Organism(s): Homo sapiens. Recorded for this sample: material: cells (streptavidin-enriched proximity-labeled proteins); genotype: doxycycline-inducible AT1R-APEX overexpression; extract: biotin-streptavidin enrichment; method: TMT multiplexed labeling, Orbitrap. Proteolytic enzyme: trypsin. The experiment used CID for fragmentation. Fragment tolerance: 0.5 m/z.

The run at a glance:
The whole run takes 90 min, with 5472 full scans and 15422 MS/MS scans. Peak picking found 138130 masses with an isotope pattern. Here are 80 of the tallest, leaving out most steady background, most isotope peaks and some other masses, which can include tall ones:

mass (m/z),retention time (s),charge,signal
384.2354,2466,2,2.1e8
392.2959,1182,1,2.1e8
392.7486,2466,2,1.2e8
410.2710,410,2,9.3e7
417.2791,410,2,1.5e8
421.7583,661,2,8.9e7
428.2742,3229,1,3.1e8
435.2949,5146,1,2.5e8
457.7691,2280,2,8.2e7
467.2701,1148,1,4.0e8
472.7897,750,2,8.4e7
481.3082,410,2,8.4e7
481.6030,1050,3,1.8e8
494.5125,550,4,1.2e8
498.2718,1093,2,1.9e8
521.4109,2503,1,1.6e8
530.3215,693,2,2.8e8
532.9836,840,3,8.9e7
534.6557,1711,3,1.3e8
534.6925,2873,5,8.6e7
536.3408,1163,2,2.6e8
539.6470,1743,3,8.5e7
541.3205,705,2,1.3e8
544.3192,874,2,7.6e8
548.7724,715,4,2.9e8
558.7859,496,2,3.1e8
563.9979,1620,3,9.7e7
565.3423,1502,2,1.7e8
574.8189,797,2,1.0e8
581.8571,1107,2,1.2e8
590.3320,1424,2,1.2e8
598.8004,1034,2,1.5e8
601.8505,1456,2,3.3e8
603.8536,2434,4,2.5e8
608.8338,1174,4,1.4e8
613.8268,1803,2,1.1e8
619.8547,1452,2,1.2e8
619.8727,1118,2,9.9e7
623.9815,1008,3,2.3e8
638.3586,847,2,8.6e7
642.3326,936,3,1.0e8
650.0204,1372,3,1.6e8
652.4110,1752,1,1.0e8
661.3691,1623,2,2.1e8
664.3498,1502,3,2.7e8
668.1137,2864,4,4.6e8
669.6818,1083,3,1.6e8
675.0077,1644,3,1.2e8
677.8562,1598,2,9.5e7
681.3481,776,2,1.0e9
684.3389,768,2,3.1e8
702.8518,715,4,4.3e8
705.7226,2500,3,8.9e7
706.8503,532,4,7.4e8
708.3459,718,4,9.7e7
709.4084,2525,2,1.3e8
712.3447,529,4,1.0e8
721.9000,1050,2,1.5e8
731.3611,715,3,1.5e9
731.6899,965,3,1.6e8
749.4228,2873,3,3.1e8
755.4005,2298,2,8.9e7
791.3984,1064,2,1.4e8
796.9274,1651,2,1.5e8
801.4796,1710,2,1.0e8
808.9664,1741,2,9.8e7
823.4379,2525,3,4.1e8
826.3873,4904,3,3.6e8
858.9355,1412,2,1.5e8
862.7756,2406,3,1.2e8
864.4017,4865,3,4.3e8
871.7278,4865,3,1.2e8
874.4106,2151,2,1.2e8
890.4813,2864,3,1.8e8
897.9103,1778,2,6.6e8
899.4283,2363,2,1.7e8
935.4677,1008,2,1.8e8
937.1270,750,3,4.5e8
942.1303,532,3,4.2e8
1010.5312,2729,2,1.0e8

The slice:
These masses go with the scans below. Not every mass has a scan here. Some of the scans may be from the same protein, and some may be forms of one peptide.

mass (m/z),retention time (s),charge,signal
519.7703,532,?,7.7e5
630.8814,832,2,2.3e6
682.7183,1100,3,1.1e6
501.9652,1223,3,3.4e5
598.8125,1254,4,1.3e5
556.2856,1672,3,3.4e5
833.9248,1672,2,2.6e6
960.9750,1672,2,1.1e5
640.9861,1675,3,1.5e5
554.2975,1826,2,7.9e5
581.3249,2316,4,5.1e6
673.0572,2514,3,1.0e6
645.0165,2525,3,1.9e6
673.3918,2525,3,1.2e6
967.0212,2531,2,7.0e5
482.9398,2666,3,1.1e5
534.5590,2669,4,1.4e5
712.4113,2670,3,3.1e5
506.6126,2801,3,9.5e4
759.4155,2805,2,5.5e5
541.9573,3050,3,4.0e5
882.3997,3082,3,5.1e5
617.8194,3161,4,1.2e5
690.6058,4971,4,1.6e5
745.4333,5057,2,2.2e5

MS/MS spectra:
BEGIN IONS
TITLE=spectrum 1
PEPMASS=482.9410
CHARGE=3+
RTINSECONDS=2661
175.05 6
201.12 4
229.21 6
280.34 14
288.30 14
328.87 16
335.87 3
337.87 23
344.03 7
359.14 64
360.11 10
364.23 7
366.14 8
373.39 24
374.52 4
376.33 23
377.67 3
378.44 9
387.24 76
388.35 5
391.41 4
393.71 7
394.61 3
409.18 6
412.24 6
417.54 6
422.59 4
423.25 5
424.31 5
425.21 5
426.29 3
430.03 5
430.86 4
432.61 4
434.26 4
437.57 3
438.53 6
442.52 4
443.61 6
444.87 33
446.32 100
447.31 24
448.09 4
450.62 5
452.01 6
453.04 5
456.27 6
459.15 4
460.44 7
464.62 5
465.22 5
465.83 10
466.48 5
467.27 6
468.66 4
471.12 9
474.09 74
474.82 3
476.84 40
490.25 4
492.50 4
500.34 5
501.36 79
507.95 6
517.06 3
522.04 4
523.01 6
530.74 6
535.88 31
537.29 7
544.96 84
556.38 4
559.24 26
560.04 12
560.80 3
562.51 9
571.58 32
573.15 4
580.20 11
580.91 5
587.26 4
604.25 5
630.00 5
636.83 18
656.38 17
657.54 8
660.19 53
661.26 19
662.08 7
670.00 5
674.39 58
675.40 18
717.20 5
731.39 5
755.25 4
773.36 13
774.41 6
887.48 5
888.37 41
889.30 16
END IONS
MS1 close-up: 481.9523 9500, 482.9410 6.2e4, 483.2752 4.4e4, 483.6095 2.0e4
Fragment matches: y1 = 175.05, y2 = 288.30, y3 = 359.14, y4 = 446.32, y5 = 559.24, y5++ = 280.34, y6 = 674.39, y6++ = 337.87, b4 = 660.19, b5 = 773.36, b5++ = 387.24, b6 = 888.37, b6++ = 444.87, b7++ = 501.36, b8++ = 544.96, b9++ = 580.20, b10++ = 636.83, b8-H2O++ = 535.88, prec-H2O+++ = 476.84, y3 iso1 = 360.11, y4 iso1 = 447.31, b4 iso1 = 661.26, y6 iso1 = 675.40, b5 iso1 = 774.41, b6 iso1 = 889.30
Possible sequences:
  [+229.1629]-SLDDIDLSALR (0.99)
Protein: Misshapen-like kinase 1 (MINK1, Q8N4C8)

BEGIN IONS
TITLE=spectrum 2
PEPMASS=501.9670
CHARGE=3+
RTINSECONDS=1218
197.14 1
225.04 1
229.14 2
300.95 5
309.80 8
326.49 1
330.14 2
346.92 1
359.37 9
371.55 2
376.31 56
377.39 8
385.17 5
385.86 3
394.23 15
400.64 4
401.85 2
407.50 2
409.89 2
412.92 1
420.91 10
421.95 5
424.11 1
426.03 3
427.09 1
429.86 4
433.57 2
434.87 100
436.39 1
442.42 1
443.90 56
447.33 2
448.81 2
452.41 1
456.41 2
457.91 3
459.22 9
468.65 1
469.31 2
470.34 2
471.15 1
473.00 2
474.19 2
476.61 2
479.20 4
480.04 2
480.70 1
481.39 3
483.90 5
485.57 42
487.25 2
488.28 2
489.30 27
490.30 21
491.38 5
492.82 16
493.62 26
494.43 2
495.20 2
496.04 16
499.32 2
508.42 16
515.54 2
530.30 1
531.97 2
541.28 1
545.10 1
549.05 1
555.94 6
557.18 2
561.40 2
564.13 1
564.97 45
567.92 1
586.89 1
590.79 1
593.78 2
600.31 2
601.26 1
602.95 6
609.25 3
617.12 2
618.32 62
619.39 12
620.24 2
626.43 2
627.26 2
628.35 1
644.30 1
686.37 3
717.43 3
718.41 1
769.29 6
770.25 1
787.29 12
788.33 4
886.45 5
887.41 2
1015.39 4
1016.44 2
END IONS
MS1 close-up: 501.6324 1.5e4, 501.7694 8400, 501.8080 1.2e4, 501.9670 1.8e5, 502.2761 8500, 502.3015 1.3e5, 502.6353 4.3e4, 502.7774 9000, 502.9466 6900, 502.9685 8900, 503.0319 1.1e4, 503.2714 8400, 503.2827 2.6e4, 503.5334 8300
Fragment matches: y1 = 376.31, y3 = 618.32, y3++ = 309.80, y4 = 717.43, y4++ = 359.37, b7 = 787.29, b7++ = 394.23, b8 = 886.45, b8++ = 443.90, b9 = 1015.39, b9++ = 508.42, b10++ = 564.97, y3-H2O = 600.31, b8-H2O++ = 434.87, y2 or y6++ = 489.30, prec-H2O+++ = 496.04, y1 iso1 = 377.39, y3 iso1 = 619.39, y4 iso1 = 718.41, b7 iso1 = 788.33, b8 iso1 = 887.41, b9 iso1 = 1016.44
Possible sequences:
  GNAQRIFVELK[+229.1629] (0.95)
Protein: Ephrin type-A receptor 7 (EPHA7, Q15375)

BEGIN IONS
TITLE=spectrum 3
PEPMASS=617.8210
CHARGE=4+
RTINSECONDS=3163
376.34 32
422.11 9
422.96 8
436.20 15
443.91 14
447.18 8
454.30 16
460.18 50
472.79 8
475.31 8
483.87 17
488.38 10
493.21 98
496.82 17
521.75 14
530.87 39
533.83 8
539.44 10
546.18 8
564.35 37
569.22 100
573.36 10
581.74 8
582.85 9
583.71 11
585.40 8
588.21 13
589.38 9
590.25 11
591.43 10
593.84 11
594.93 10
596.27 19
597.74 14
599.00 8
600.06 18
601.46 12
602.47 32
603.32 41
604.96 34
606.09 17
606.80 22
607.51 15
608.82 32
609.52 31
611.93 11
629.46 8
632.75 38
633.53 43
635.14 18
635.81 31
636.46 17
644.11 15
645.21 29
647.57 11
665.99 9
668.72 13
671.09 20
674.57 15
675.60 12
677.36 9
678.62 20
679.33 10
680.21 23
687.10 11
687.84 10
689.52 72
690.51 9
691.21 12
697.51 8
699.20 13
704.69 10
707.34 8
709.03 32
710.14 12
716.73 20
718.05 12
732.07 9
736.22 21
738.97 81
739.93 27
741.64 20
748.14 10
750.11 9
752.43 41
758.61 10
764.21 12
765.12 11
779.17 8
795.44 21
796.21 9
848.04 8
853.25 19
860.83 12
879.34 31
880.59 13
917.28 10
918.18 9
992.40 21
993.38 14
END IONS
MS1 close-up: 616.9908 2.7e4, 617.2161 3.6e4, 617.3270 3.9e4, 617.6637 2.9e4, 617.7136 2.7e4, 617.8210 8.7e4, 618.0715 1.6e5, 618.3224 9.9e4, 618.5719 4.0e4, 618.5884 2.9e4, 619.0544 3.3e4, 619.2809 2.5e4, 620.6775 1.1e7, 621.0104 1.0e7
Fragment matches: y3 = 436.20, y4 = 564.35, y7 = 879.34, y8 = 992.40, b8++ = 632.75, b9++ = 689.52, b9+++ = 460.18, b10++ = 738.97, b10+++ = 493.21, b11++ = 795.44, b11+++ = 530.87, b12++ = 853.25, b12+++ = 569.22, b14+++ = 635.81, y10++ or b3-NH3 = 603.32, y8 iso1 = 993.38
Possible sequences:
  [+229.1629]-ENFEHIQHIVIDEAQNFR (0.99)
Protein: Schlafen family member 11 (SLFN11, Q7Z7L1)

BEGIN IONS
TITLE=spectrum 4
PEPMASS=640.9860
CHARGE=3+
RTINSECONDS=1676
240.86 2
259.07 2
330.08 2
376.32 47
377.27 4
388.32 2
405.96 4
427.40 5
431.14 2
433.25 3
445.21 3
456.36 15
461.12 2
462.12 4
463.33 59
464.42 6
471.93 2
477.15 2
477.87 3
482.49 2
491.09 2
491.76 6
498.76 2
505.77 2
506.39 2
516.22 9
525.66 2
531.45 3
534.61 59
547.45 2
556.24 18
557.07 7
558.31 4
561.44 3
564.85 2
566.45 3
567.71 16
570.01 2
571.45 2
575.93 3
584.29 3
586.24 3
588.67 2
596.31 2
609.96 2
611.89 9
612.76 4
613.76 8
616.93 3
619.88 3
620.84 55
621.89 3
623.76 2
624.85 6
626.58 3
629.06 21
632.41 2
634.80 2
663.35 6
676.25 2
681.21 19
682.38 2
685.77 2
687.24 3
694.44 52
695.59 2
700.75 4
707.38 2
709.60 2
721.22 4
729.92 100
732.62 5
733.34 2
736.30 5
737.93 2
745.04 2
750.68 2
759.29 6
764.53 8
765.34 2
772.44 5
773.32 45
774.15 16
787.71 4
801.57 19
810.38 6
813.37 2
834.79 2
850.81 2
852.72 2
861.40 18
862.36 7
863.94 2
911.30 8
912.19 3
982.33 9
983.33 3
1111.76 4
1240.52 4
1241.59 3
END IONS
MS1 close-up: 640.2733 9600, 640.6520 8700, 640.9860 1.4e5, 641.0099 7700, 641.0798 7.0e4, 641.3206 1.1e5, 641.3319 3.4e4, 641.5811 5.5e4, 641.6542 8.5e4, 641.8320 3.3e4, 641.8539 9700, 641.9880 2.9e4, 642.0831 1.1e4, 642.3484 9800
Fragment matches: y1 = 376.32, y2 = 463.33, y3 = 534.61, y5 = 810.38, y7++ = 505.77, b4 = 707.38, b6 = 911.30, b6++ = 456.36, b7 = 982.33, b8++ = 556.24, b9 = 1240.52, b9++ = 620.84, b10++ = 694.44, b11++ = 729.92, b12++ = 773.32, y3-H2O = 516.22, b9-H2O++ = 611.89, y10++ or y4 = 681.21, y1 iso1 = 377.27, y2 iso1 = 464.42, b6 iso1 = 912.19, b7 iso1 = 983.33, b9 iso1 = 1241.59
Possible sequences:
  [+229.1629]-TNDFGM[+15.9949]AEEFASK[+229.1629] (0.99)
Protein: Protein TANC1 (TANC1, Q9C0D5)

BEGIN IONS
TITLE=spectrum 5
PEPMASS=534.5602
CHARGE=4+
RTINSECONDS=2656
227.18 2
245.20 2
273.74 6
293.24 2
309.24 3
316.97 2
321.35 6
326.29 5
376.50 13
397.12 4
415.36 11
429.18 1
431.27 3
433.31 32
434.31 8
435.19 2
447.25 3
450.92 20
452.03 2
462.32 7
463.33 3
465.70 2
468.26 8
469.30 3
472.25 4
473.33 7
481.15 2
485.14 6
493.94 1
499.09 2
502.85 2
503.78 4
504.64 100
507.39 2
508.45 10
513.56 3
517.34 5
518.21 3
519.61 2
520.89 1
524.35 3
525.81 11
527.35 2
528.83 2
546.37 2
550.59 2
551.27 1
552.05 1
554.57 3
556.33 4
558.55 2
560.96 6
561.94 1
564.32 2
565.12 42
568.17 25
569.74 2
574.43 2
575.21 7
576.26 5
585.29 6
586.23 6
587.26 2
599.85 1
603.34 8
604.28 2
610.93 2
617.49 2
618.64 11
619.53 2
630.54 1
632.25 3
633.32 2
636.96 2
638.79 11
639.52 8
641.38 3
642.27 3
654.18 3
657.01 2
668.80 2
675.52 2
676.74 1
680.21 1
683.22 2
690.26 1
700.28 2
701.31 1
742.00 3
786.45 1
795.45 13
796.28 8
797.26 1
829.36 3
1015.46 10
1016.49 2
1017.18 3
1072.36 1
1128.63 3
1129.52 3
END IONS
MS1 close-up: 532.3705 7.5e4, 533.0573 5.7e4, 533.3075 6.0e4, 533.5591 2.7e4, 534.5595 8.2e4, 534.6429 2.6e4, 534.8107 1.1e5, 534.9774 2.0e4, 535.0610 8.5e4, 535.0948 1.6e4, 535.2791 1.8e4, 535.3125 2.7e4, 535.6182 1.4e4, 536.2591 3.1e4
Fragment matches: y1 = 376.50, y2 = 433.31, y3 = 546.37, y4 = 617.49, y8++ = 504.64, y9++ = 560.96, y10++ = 618.64, b3 = 472.25, b4 = 585.29, b5 = 700.28, b6 = 829.36, b7++ = 450.92, b8 = 1015.46, b8++ = 508.45, b9 = 1128.63, b9++ = 565.12, y2-H2O or b6++ = 415.36, b14++ or y6-H2O = 795.45, y2 iso1 = 434.31, b8 iso1 = 1016.49, b9 iso1 = 1129.52
Possible sequences:
  [+229.1629]-GNAIDEADIPPPVAIGK[+229.1629] (0.99)
Protein: Coiled-coil and C2 domain-containing protein 1A (CC2D1A, Q6P1N0)

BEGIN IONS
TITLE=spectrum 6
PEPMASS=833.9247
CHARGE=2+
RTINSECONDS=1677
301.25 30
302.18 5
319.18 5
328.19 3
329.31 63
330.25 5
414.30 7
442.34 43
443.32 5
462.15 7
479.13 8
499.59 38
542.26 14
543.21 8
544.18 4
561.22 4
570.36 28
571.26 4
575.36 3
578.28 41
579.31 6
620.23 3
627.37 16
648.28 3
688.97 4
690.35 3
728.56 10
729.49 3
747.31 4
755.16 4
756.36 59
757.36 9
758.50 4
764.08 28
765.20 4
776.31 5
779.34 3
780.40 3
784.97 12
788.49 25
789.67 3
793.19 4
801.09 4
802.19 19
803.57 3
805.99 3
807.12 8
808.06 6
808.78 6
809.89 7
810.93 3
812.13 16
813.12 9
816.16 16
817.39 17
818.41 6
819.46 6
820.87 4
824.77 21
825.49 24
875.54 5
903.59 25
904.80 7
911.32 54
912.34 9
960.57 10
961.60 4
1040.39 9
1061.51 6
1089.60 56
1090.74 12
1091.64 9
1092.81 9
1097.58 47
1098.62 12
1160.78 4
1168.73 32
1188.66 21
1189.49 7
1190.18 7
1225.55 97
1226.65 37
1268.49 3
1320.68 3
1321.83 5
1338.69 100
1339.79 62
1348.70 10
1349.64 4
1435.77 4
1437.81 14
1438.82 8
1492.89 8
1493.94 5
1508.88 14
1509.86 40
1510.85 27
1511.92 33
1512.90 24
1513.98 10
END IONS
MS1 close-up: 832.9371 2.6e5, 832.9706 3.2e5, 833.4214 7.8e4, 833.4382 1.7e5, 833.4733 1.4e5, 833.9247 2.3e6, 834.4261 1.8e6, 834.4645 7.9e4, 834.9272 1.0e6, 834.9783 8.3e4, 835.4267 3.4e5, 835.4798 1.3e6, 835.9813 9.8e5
Fragment matches: y3 = 319.18, y4 = 479.13, y5 = 578.28, y8 = 911.32, y9 = 1040.39, y10 = 1097.58, y11 = 1168.73, y12 = 1225.55, y13 = 1338.69, b1 = 329.31, b2 = 442.34, b3 = 499.59, b4 = 570.36, b5 = 627.37, b6 = 756.36, b7 = 903.59, b8 = 960.57, b9 = 1089.60, b10 = 1188.66, b11 = 1348.70, b12 = 1435.77, b13 = 1492.89, y4-NH3 = 462.15, y5-NH3 = 561.22, y6-NH3 = 690.35, y7-NH3 = 747.31, a1 = 301.25, a2 = 414.30, a4 = 542.26, a6 = 728.56, a7 = 875.54, prec-H2O++ = 824.77, b2 iso1 = 443.32, b4 iso1 = 571.26, y5 iso1 = 579.31, b6 iso1 = 757.36, y8 iso1 = 912.34, b8 iso1 = 961.60, b9 iso1 = 1090.74, y10 iso1 = 1098.62, b10 iso1 = 1189.49, y12 iso1 = 1226.65, y13 iso1 = 1339.79, b11 iso1 = 1349.64, b13 iso1 = 1493.94
Possible sequences:
  [+229.1629]-VIGAGEFGEVC[+57.0215]SGR (0.99)
Protein: Ephrin type-A receptor 7 (EPHA7, Q15375) (or a close relative)

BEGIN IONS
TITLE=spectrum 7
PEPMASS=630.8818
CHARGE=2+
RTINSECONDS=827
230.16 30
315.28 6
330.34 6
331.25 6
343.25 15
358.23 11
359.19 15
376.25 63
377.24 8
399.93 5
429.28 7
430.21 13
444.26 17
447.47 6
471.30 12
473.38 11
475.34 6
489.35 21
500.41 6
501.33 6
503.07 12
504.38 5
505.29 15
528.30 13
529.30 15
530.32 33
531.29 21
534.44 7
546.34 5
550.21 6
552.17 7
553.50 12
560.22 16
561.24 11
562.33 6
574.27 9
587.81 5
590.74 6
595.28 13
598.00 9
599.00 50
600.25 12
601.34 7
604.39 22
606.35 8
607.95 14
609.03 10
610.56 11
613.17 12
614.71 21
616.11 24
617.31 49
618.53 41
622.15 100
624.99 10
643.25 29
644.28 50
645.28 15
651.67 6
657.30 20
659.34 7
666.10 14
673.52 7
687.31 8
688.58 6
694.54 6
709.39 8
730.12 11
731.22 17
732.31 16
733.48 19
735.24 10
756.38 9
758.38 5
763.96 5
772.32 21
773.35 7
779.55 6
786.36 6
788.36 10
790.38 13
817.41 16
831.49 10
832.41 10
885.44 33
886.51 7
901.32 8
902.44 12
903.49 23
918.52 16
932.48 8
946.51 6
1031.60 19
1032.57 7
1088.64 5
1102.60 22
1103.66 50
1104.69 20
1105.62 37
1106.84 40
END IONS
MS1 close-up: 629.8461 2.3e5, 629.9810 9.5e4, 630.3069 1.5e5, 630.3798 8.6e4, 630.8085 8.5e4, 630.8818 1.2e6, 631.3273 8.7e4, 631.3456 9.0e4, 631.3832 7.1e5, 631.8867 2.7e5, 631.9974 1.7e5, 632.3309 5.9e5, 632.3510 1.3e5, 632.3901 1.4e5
Fragment matches: y1 = 376.25, y2 = 473.38, y3 = 560.22, y4 = 617.31, y6 = 831.49, y7 = 902.44, b1 = 359.19, b2 = 430.21, b3 = 531.29, b4 = 644.28, b6 = 788.36, b7 = 885.44, y1-H2O = 358.23, a1 = 331.25, prec-H2O++ = 622.15, y1 iso1 = 377.24, b4 iso1 = 645.28, b7 iso1 = 886.51
Possible sequences:
  [+229.1629]-EATLGSPK[+229.1629] (0.85)
  [+229.1629]-LQGEVEK[+229.1629] (0.05)
The fragments do not clearly separate these candidates.
Protein: Ankyrin-2 (ANK2, Q01484)

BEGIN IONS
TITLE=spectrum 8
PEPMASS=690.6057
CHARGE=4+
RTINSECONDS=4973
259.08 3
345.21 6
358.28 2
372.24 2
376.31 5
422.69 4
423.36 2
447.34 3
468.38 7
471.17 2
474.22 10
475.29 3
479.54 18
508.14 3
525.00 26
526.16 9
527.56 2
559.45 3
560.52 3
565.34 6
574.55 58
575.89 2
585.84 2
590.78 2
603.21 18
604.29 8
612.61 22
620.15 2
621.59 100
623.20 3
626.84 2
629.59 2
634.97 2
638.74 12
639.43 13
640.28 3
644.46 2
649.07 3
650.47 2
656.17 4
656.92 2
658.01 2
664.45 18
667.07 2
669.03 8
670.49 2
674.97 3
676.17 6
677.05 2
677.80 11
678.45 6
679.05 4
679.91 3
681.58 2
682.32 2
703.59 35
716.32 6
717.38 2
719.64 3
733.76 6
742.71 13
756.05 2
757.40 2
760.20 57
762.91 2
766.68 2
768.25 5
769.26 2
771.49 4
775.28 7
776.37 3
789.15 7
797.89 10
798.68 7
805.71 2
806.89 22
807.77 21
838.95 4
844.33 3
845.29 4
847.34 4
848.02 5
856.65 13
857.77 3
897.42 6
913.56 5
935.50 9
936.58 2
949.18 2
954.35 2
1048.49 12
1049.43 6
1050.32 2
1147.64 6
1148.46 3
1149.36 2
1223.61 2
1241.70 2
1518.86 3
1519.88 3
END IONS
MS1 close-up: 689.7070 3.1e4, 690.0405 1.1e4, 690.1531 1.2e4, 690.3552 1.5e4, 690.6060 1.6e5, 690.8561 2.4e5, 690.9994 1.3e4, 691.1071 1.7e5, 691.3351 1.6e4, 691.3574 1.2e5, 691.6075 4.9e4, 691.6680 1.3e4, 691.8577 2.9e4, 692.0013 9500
Fragment matches: y3 = 345.21, y4 = 474.22, y5 = 603.21, y6 = 716.32, y7 = 845.29, y11 = 1241.70, y11++ = 621.59, y12++ = 677.80, y13++ = 742.71, y14++ = 806.89, y15++ = 856.65, b3 = 676.17, b4 = 775.28, b5 = 935.50, b6 = 1048.49, b7 = 1147.64, b7++ = 574.55, b8++ = 638.74, b9++ = 703.59, b10 = 1518.86, b10++ = 760.20, y12-H2O++ = 669.03, y14-H2O++ = 797.89, y11-H2O++ or y11-NH3++ = 612.61, y4 iso1 = 475.29, y5 iso1 = 604.29, b3 iso1 = 677.05, y6 iso1 = 717.38, b4 iso1 = 776.37, b5 iso1 = 936.58, b6 iso1 = 1049.43, b7 iso1 = 1148.46, b10 iso1 = 1519.88
Possible sequences:
  [+229.1629]-WMEVC[+57.0215]LVEELPPTTELEEGLR (0.99)
Protein: Ras GTPase-activating-like protein IQGAP2 (IQGAP2, Q13576)

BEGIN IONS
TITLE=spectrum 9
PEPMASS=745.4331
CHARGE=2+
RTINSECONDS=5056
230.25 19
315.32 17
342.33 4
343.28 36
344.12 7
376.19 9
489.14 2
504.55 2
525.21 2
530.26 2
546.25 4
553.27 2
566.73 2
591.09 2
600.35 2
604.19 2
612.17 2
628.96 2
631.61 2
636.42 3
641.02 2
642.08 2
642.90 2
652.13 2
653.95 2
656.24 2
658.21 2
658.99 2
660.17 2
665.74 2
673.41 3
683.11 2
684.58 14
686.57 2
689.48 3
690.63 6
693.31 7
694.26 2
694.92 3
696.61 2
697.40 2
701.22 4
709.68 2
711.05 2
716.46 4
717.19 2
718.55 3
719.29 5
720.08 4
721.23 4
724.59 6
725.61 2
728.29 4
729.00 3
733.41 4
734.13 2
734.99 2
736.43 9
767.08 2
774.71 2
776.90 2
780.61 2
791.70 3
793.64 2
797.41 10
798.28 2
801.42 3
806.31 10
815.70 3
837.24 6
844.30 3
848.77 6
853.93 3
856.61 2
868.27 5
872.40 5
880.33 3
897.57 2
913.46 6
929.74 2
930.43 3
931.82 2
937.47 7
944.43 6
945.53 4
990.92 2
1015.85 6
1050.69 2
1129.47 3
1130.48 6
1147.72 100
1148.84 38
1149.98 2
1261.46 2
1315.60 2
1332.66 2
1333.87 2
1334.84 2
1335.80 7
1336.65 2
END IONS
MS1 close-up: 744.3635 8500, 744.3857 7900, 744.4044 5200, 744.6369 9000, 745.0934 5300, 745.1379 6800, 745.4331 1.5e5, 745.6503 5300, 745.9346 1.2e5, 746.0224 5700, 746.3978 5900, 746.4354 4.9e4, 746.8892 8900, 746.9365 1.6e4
Fragment matches: y4 = 546.25, y5 = 693.31, y6 = 806.31, y7 = 937.47, y9 = 1147.72, b1 = 343.28, b3 = 553.27, b4 = 684.58, b5 = 797.41, a1 = 315.32, prec-H2O++ = 736.43, y5 iso1 = 694.26, b5 iso1 = 798.28, y9 iso1 = 1148.84
Possible sequences:
  [+229.1629]-LPLMIFANWR (0.99)
Protein: Acetyl-CoA carboxylase 2 (ACACB, O00763)

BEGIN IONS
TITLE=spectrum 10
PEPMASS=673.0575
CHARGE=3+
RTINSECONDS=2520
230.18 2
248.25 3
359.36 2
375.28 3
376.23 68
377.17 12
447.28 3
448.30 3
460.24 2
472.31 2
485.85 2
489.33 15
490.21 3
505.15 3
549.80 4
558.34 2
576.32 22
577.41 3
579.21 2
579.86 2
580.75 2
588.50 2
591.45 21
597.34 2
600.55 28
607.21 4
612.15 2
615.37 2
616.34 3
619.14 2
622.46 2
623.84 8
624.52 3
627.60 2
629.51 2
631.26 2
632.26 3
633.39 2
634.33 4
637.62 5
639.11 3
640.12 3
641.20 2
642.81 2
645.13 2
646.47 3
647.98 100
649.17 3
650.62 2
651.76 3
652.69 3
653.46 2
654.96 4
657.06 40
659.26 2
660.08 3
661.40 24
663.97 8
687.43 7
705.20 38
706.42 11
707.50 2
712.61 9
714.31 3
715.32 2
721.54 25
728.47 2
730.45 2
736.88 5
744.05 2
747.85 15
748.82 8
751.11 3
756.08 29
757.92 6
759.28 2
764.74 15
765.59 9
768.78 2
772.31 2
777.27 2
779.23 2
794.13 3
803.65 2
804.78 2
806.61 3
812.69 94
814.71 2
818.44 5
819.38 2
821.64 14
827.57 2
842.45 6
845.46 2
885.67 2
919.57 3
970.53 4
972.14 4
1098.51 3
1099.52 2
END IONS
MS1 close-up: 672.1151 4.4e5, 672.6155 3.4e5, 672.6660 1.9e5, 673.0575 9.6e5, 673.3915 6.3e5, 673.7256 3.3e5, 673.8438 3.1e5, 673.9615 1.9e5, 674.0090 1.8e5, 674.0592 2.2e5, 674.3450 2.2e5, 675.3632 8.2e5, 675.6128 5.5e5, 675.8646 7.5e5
Fragment matches: y1 = 376.23, y2 = 489.33, y3 = 576.32, y5 = 818.44, y6 = 919.57, b4 = 714.31, b5 = 842.45, b6 = 970.53, b7 = 1098.51, b7++ = 549.80, b8++ = 600.55, b9++ = 657.06, b10++ = 721.54, b12++ = 821.64, y3-H2O = 558.34, y4-H2O = 687.43, b8-H2O++ = 591.45, b9-H2O++ = 647.98, b10-H2O++ = 712.61, b11-H2O++ = 756.08, b12-H2O++ = 812.69, y1 iso1 = 377.17, y2 iso1 = 490.21, y3 iso1 = 577.41, y5 iso1 = 819.38, b7 iso1 = 1099.52
Possible sequences:
  [+229.1629]-EIELQQQTIESLK[+229.1629] (0.99)
Protein: KN motif and ankyrin repeat domain-containing protein 1 (KANK1, Q14678)

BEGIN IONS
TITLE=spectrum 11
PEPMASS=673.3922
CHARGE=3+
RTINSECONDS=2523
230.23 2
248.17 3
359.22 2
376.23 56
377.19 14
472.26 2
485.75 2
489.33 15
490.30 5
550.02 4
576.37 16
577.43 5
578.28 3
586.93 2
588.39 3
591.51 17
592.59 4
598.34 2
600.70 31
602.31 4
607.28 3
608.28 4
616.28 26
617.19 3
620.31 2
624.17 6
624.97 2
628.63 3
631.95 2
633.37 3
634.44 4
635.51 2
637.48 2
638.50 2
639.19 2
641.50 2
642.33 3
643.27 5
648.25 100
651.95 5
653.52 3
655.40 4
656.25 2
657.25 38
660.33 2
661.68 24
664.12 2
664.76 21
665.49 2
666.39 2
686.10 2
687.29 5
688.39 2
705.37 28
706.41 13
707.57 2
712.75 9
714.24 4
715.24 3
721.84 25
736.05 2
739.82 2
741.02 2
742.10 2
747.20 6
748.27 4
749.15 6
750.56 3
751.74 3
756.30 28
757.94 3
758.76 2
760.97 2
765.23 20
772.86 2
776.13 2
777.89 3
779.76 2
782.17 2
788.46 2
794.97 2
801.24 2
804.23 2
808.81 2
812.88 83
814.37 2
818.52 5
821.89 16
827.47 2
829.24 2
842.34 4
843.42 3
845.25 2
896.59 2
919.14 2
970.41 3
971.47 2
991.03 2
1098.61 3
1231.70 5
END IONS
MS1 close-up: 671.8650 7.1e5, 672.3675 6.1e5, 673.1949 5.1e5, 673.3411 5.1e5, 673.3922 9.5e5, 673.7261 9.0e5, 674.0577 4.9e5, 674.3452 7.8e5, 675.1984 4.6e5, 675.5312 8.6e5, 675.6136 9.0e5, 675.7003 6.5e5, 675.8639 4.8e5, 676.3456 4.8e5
Fragment matches: y1 = 376.23, y2 = 489.33, y3 = 576.37, y4 = 705.37, y5 = 818.52, y8++ = 588.39, b7 = 1098.61, b8++ = 600.70, b9++ = 657.25, b10++ = 721.84, b12++ = 821.89, b8-H2O++ = 591.51, b12-H2O++ = 812.88, b10-H2O++ or b10-NH3++ = 712.75, b11-H2O++ or b11-NH3++ = 756.30, b11++ or y11-NH3++ = 765.23, y1 iso1 = 377.19, y2 iso1 = 490.30, y3 iso1 = 577.43, y4 iso1 = 706.41
Possible sequences:
  [+229.1629]-EIELQQQTIESLK[+229.1629] selected as M+1 (0.98)
Protein: KN motif and ankyrin repeat domain-containing protein 1 (KANK1, Q14678)

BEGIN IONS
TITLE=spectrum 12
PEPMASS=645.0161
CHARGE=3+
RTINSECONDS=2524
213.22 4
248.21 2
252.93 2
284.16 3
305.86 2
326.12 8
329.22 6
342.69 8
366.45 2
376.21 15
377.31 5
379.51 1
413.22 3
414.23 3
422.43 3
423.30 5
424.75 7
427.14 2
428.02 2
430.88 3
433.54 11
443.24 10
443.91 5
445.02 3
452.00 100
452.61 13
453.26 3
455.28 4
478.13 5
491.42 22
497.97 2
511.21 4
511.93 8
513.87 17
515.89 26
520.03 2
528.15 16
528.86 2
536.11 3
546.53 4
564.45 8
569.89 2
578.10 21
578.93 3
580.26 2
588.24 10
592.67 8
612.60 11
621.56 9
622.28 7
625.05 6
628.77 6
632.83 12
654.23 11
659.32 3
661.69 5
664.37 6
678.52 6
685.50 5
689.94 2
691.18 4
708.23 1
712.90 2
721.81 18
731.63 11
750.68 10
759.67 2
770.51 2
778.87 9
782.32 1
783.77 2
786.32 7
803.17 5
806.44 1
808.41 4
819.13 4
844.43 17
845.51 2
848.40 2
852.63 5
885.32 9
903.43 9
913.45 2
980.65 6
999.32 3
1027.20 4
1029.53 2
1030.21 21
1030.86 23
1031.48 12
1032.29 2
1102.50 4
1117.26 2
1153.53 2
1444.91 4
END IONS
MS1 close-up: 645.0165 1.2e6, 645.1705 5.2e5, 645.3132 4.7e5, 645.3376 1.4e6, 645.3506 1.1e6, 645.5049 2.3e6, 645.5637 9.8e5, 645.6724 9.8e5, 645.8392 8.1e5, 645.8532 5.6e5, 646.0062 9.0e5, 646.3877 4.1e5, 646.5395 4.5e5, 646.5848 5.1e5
Fragment matches: y1 = 376.21, y2 = 491.42, y3 = 578.10, y5 = 806.44, y6 = 903.43, y6++ = 452.00, b5 = 844.43, b7++ = 515.89, b8++ = 564.45, b10++ = 678.52, y6-H2O++ = 443.24, y1 iso1 = 377.31, y3 iso1 = 578.93, b5 iso1 = 845.51
Possible sequences:
  [+229.1629]-LMEQLGEPDLSDK[+229.1629] (0.99)
Protein: Acetyl-CoA carboxylase 2 (ACACB, O00763)

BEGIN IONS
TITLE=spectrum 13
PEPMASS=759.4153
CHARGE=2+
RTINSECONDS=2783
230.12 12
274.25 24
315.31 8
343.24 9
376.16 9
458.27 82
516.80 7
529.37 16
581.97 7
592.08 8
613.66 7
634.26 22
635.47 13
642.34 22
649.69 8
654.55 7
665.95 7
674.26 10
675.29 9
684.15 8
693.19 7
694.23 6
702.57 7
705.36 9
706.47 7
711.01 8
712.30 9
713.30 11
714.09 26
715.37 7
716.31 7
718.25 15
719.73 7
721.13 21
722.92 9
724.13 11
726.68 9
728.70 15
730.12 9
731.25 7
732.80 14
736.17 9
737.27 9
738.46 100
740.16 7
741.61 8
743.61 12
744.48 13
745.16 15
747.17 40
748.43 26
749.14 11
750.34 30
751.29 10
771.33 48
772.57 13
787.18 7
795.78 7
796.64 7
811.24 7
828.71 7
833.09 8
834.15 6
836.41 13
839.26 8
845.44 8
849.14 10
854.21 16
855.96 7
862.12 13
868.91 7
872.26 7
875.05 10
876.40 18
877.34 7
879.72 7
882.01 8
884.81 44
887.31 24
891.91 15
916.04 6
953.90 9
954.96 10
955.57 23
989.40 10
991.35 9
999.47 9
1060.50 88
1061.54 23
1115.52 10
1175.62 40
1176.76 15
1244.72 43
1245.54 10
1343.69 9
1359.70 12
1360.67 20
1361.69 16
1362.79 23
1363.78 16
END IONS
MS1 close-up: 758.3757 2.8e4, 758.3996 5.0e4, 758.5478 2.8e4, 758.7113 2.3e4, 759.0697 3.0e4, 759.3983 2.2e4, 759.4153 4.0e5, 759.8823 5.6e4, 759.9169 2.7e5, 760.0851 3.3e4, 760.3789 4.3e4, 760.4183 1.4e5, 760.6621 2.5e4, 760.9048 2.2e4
Fragment matches: y2 = 274.25, y5 = 634.26, y6 = 747.17, y7 = 876.40, y8 = 989.40, y9 = 1060.50, y10 = 1175.62, b1 = 343.24, b2 = 458.27, b3 = 529.37, b4 = 642.34, b5 = 771.33, b6 = 884.81, b7 = 955.57, b8 = 1115.52, b9 = 1244.72, b10 = 1343.69, a1 = 315.31, prec-H2O++ = 750.34, y7 iso1 = 877.34, y9 iso1 = 1061.54, y10 iso1 = 1176.76, b9 iso1 = 1245.54
Possible sequences:
  [+229.1629]-LDALEIAC[+57.0215]EVR (0.99)
Protein: Coiled-coil and C2 domain-containing protein 1A (CC2D1A, Q6P1N0)

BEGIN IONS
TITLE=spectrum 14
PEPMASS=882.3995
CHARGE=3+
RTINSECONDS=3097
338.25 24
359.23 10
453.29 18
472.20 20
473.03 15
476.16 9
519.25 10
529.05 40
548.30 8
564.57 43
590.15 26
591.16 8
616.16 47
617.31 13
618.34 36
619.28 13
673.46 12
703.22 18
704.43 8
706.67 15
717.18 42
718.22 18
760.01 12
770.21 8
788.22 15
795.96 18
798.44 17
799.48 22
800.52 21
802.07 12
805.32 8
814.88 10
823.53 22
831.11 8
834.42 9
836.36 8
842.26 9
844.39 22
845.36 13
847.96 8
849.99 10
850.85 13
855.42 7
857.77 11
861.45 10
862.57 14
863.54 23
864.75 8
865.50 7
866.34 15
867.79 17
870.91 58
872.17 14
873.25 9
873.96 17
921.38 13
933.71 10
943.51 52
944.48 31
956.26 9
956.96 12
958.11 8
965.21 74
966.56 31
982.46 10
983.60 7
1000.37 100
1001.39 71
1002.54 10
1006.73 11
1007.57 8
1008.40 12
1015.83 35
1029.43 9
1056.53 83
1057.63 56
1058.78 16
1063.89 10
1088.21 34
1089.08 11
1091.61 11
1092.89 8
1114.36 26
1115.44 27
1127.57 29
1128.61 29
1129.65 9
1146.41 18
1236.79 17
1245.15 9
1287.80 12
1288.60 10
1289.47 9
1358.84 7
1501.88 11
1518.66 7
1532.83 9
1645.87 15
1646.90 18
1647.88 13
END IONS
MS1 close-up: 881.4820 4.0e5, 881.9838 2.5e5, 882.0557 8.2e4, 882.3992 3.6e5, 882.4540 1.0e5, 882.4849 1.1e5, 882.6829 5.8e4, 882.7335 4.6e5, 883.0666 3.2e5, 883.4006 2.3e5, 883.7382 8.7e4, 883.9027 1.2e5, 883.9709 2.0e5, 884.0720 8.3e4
Fragment matches: y2 = 338.25, y3 = 453.29, y4 = 616.16, y5 = 717.18, y5++ = 359.23, y6 = 788.22, y8 = 1000.37, y9 = 1114.36, y12 = 1518.66, y12++ = 760.01, y19++ = 1115.44, b3 = 618.34, b5 = 844.39, b6 = 943.51, b7 = 1056.53, b8 = 1127.57, b8++ = 564.57, b9 = 1287.80, b12 = 1645.87, b12++ = 823.53, b13++ = 872.17, b15++ = 965.21, b16++ = 1015.83, y6-H2O = 770.21, y8-H2O = 982.46, b17-H2O++ = 1088.21, a2 = 519.25, b7++ or b2-H2O = 529.05, y4 iso1 = 617.31, b3 iso1 = 619.28, y5 iso1 = 718.22, b5 iso1 = 845.36, b6 iso1 = 944.48, y8-H2O iso1 = 983.60, y8 iso1 = 1001.39, b7 iso1 = 1057.63, b12 iso1 = 1646.90
Possible sequences:
  [+229.1629]-WMAPEVIAC[+57.0215]DENPDATYDYR (0.99)
Protein: Misshapen-like kinase 1 (MINK1, Q8N4C8) (or a close relative)

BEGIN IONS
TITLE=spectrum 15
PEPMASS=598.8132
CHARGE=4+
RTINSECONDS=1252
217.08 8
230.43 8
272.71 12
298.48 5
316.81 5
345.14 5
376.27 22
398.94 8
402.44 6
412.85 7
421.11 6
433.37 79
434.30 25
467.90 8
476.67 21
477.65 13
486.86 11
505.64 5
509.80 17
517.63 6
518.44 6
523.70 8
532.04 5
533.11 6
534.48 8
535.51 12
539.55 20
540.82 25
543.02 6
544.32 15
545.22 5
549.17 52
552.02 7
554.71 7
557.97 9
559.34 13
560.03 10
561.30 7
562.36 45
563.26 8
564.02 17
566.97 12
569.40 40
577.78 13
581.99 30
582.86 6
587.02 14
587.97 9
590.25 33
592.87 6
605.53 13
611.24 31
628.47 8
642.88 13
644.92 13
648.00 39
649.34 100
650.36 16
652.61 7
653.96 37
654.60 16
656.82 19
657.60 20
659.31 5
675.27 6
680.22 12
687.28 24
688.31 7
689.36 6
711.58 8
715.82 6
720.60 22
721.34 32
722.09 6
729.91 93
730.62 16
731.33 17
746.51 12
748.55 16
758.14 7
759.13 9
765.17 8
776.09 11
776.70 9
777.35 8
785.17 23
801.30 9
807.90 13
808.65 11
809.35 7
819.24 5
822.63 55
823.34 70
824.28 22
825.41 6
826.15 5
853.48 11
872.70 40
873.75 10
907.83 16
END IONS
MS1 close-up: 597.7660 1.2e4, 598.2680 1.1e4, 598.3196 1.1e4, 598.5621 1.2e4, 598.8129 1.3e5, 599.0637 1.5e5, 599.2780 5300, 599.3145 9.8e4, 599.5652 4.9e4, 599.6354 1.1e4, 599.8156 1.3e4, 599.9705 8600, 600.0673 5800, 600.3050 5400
Fragment matches: y1 = 376.27, y2 = 433.37, y3 = 562.36, y4 = 649.34, y5 = 748.55, y9++ = 628.47, y10++ = 656.82, y12++ = 785.17, y13++ = 853.48, b1 = 345.14, b3 = 559.34, b4 = 687.28, b7++ = 540.82, b9++ = 644.92, b10++ = 680.22, b11++ = 729.91, b12++ = 823.34, b13++ = 872.70, y6++ or b6-H2O++ = 467.90, b8++ or y13+++ = 569.40, y2 iso1 = 434.30, y3 iso1 = 563.26, y4 iso1 = 650.36, b4 iso1 = 688.31
Possible sequences:
  [+229.1629]-DTIQHQQGEAVWVSEGK[+229.1629], carrying a sodium ion in place of a proton (+21.982 Da) at an undetermined site (0.90)
Protein: Tight junction protein 2 (TJP2, Q9UDY2)

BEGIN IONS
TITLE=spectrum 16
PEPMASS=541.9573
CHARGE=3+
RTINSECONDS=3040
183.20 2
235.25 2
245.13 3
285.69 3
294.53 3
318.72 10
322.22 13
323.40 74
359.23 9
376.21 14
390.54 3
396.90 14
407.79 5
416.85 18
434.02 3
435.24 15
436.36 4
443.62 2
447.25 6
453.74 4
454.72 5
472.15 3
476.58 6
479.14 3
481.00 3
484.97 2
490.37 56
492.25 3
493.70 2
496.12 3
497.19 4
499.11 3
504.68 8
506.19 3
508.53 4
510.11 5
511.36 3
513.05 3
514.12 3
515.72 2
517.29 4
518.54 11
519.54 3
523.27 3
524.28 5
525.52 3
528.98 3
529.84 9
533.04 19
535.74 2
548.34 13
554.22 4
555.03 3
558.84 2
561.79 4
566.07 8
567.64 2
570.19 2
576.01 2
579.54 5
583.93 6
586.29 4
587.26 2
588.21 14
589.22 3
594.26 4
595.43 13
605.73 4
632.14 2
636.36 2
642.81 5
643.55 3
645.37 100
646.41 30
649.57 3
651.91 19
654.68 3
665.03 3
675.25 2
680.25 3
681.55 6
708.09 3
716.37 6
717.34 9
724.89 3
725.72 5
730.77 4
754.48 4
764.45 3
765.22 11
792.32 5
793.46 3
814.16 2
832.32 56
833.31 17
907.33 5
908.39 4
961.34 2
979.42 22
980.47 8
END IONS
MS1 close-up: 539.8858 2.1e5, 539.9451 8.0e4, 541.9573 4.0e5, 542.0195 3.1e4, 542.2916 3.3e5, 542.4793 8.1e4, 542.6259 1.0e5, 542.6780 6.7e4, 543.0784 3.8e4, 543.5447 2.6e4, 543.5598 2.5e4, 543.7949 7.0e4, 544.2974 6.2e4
Fragment matches: y2 = 322.22, y3 = 435.24, y4 = 548.34, y5 = 645.37, y5++ = 323.40, y6++ = 396.90, b3 = 517.29, b4 = 588.21, b5 = 717.34, b5++ = 359.23, b6 = 832.32, b6++ = 416.85, b7 = 979.42, b7++ = 490.37, b9++ = 595.43, b10++ = 651.91, b8-H2O++ = 529.84, y3 iso1 = 436.36, b4 iso1 = 589.22, y5 iso1 = 646.41, b6 iso1 = 833.31, b7 iso1 = 980.47
Possible sequences:
  [+229.1629]-AESAEDFPILFR (0.99)
Protein: Acetyl-CoA carboxylase 2 (ACACB, O00763)

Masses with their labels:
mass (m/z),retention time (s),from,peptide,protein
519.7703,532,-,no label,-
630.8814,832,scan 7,[+229.1629]-EATLGSPK[+229.1629],ANK2
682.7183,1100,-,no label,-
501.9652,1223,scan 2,GNAQRIFVELK[+229.1629],EPHA7
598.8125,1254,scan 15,[+229.1629]-DTIQHQQGEAVWVSEGK[+229.1629] with a sodium ion in place of a proton (+21.982 Da) (unlocalised),TJP2
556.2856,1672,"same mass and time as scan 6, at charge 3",[+229.1629]-VIGAGEFGEVC[+57.0215]SGR,EPHA7 (or a close relative)
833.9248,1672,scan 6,[+229.1629]-VIGAGEFGEVC[+57.0215]SGR,EPHA7 (or a close relative)
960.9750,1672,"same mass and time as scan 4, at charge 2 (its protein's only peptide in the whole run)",[+229.1629]-TNDFGM[+15.9949]AEEFASK[+229.1629],TANC1 (rests on one peptide)
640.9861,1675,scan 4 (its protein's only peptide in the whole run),[+229.1629]-TNDFGM[+15.9949]AEEFASK[+229.1629],TANC1 (rests on one peptide)
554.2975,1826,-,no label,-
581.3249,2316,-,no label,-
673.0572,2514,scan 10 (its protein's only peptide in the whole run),[+229.1629]-EIELQQQTIESLK[+229.1629],KANK1 (rests on one peptide)
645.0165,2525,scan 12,[+229.1629]-LMEQLGEPDLSDK[+229.1629],ACACB
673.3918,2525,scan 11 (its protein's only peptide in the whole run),[+229.1629]-EIELQQQTIESLK[+229.1629] selected as M+1,KANK1 (rests on one peptide)
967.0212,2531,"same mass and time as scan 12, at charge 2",[+229.1629]-LMEQLGEPDLSDK[+229.1629],ACACB
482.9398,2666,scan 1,[+229.1629]-SLDDIDLSALR,MINK1
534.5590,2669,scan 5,[+229.1629]-GNAIDEADIPPPVAIGK[+229.1629],CC2D1A
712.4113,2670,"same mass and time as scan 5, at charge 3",[+229.1629]-GNAIDEADIPPPVAIGK[+229.1629],CC2D1A
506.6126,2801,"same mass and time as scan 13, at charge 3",[+229.1629]-LDALEIAC[+57.0215]EVR,CC2D1A
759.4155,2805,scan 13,[+229.1629]-LDALEIAC[+57.0215]EVR,CC2D1A
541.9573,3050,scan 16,[+229.1629]-AESAEDFPILFR,ACACB
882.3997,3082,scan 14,[+229.1629]-WMAPEVIAC[+57.0215]DENPDATYDYR,MINK1 (or a close relative)
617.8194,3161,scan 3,[+229.1629]-ENFEHIQHIVIDEAQNFR,SLFN11
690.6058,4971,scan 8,[+229.1629]-WMEVC[+57.0215]LVEELPPTTELEEGLR,IQGAP2
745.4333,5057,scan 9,[+229.1629]-LPLMIFANWR,ACACB

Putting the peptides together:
- Scans 1 and 14: 2 peptides of Misshapen-like kinase 1 (MINK1, Q8N4C8). These scans cover residues 9-19 and 194-213 of its 1332 residues. 1 of the peptides could also come from a close relative.
- Scans 2 and 6: 2 peptides of Ephrin type-A receptor 7 (EPHA7, Q15375). These scans cover residues 93-103 and 638-651 of its 998 residues. 1 of the peptides could also come from a close relative.
- Scans 5 and 13: 2 peptides of Coiled-coil and C2 domain-containing protein 1A (CC2D1A, Q6P1N0). These scans cover residues 183-199 and 758-768 of its 951 residues.
- Scans 9, 12 and 16: 3 peptides of Acetyl-CoA carboxylase 2 (ACACB, O00763). These scans cover residues 467-478, 2149-2158 and 2258-2270 of its 2458 residues.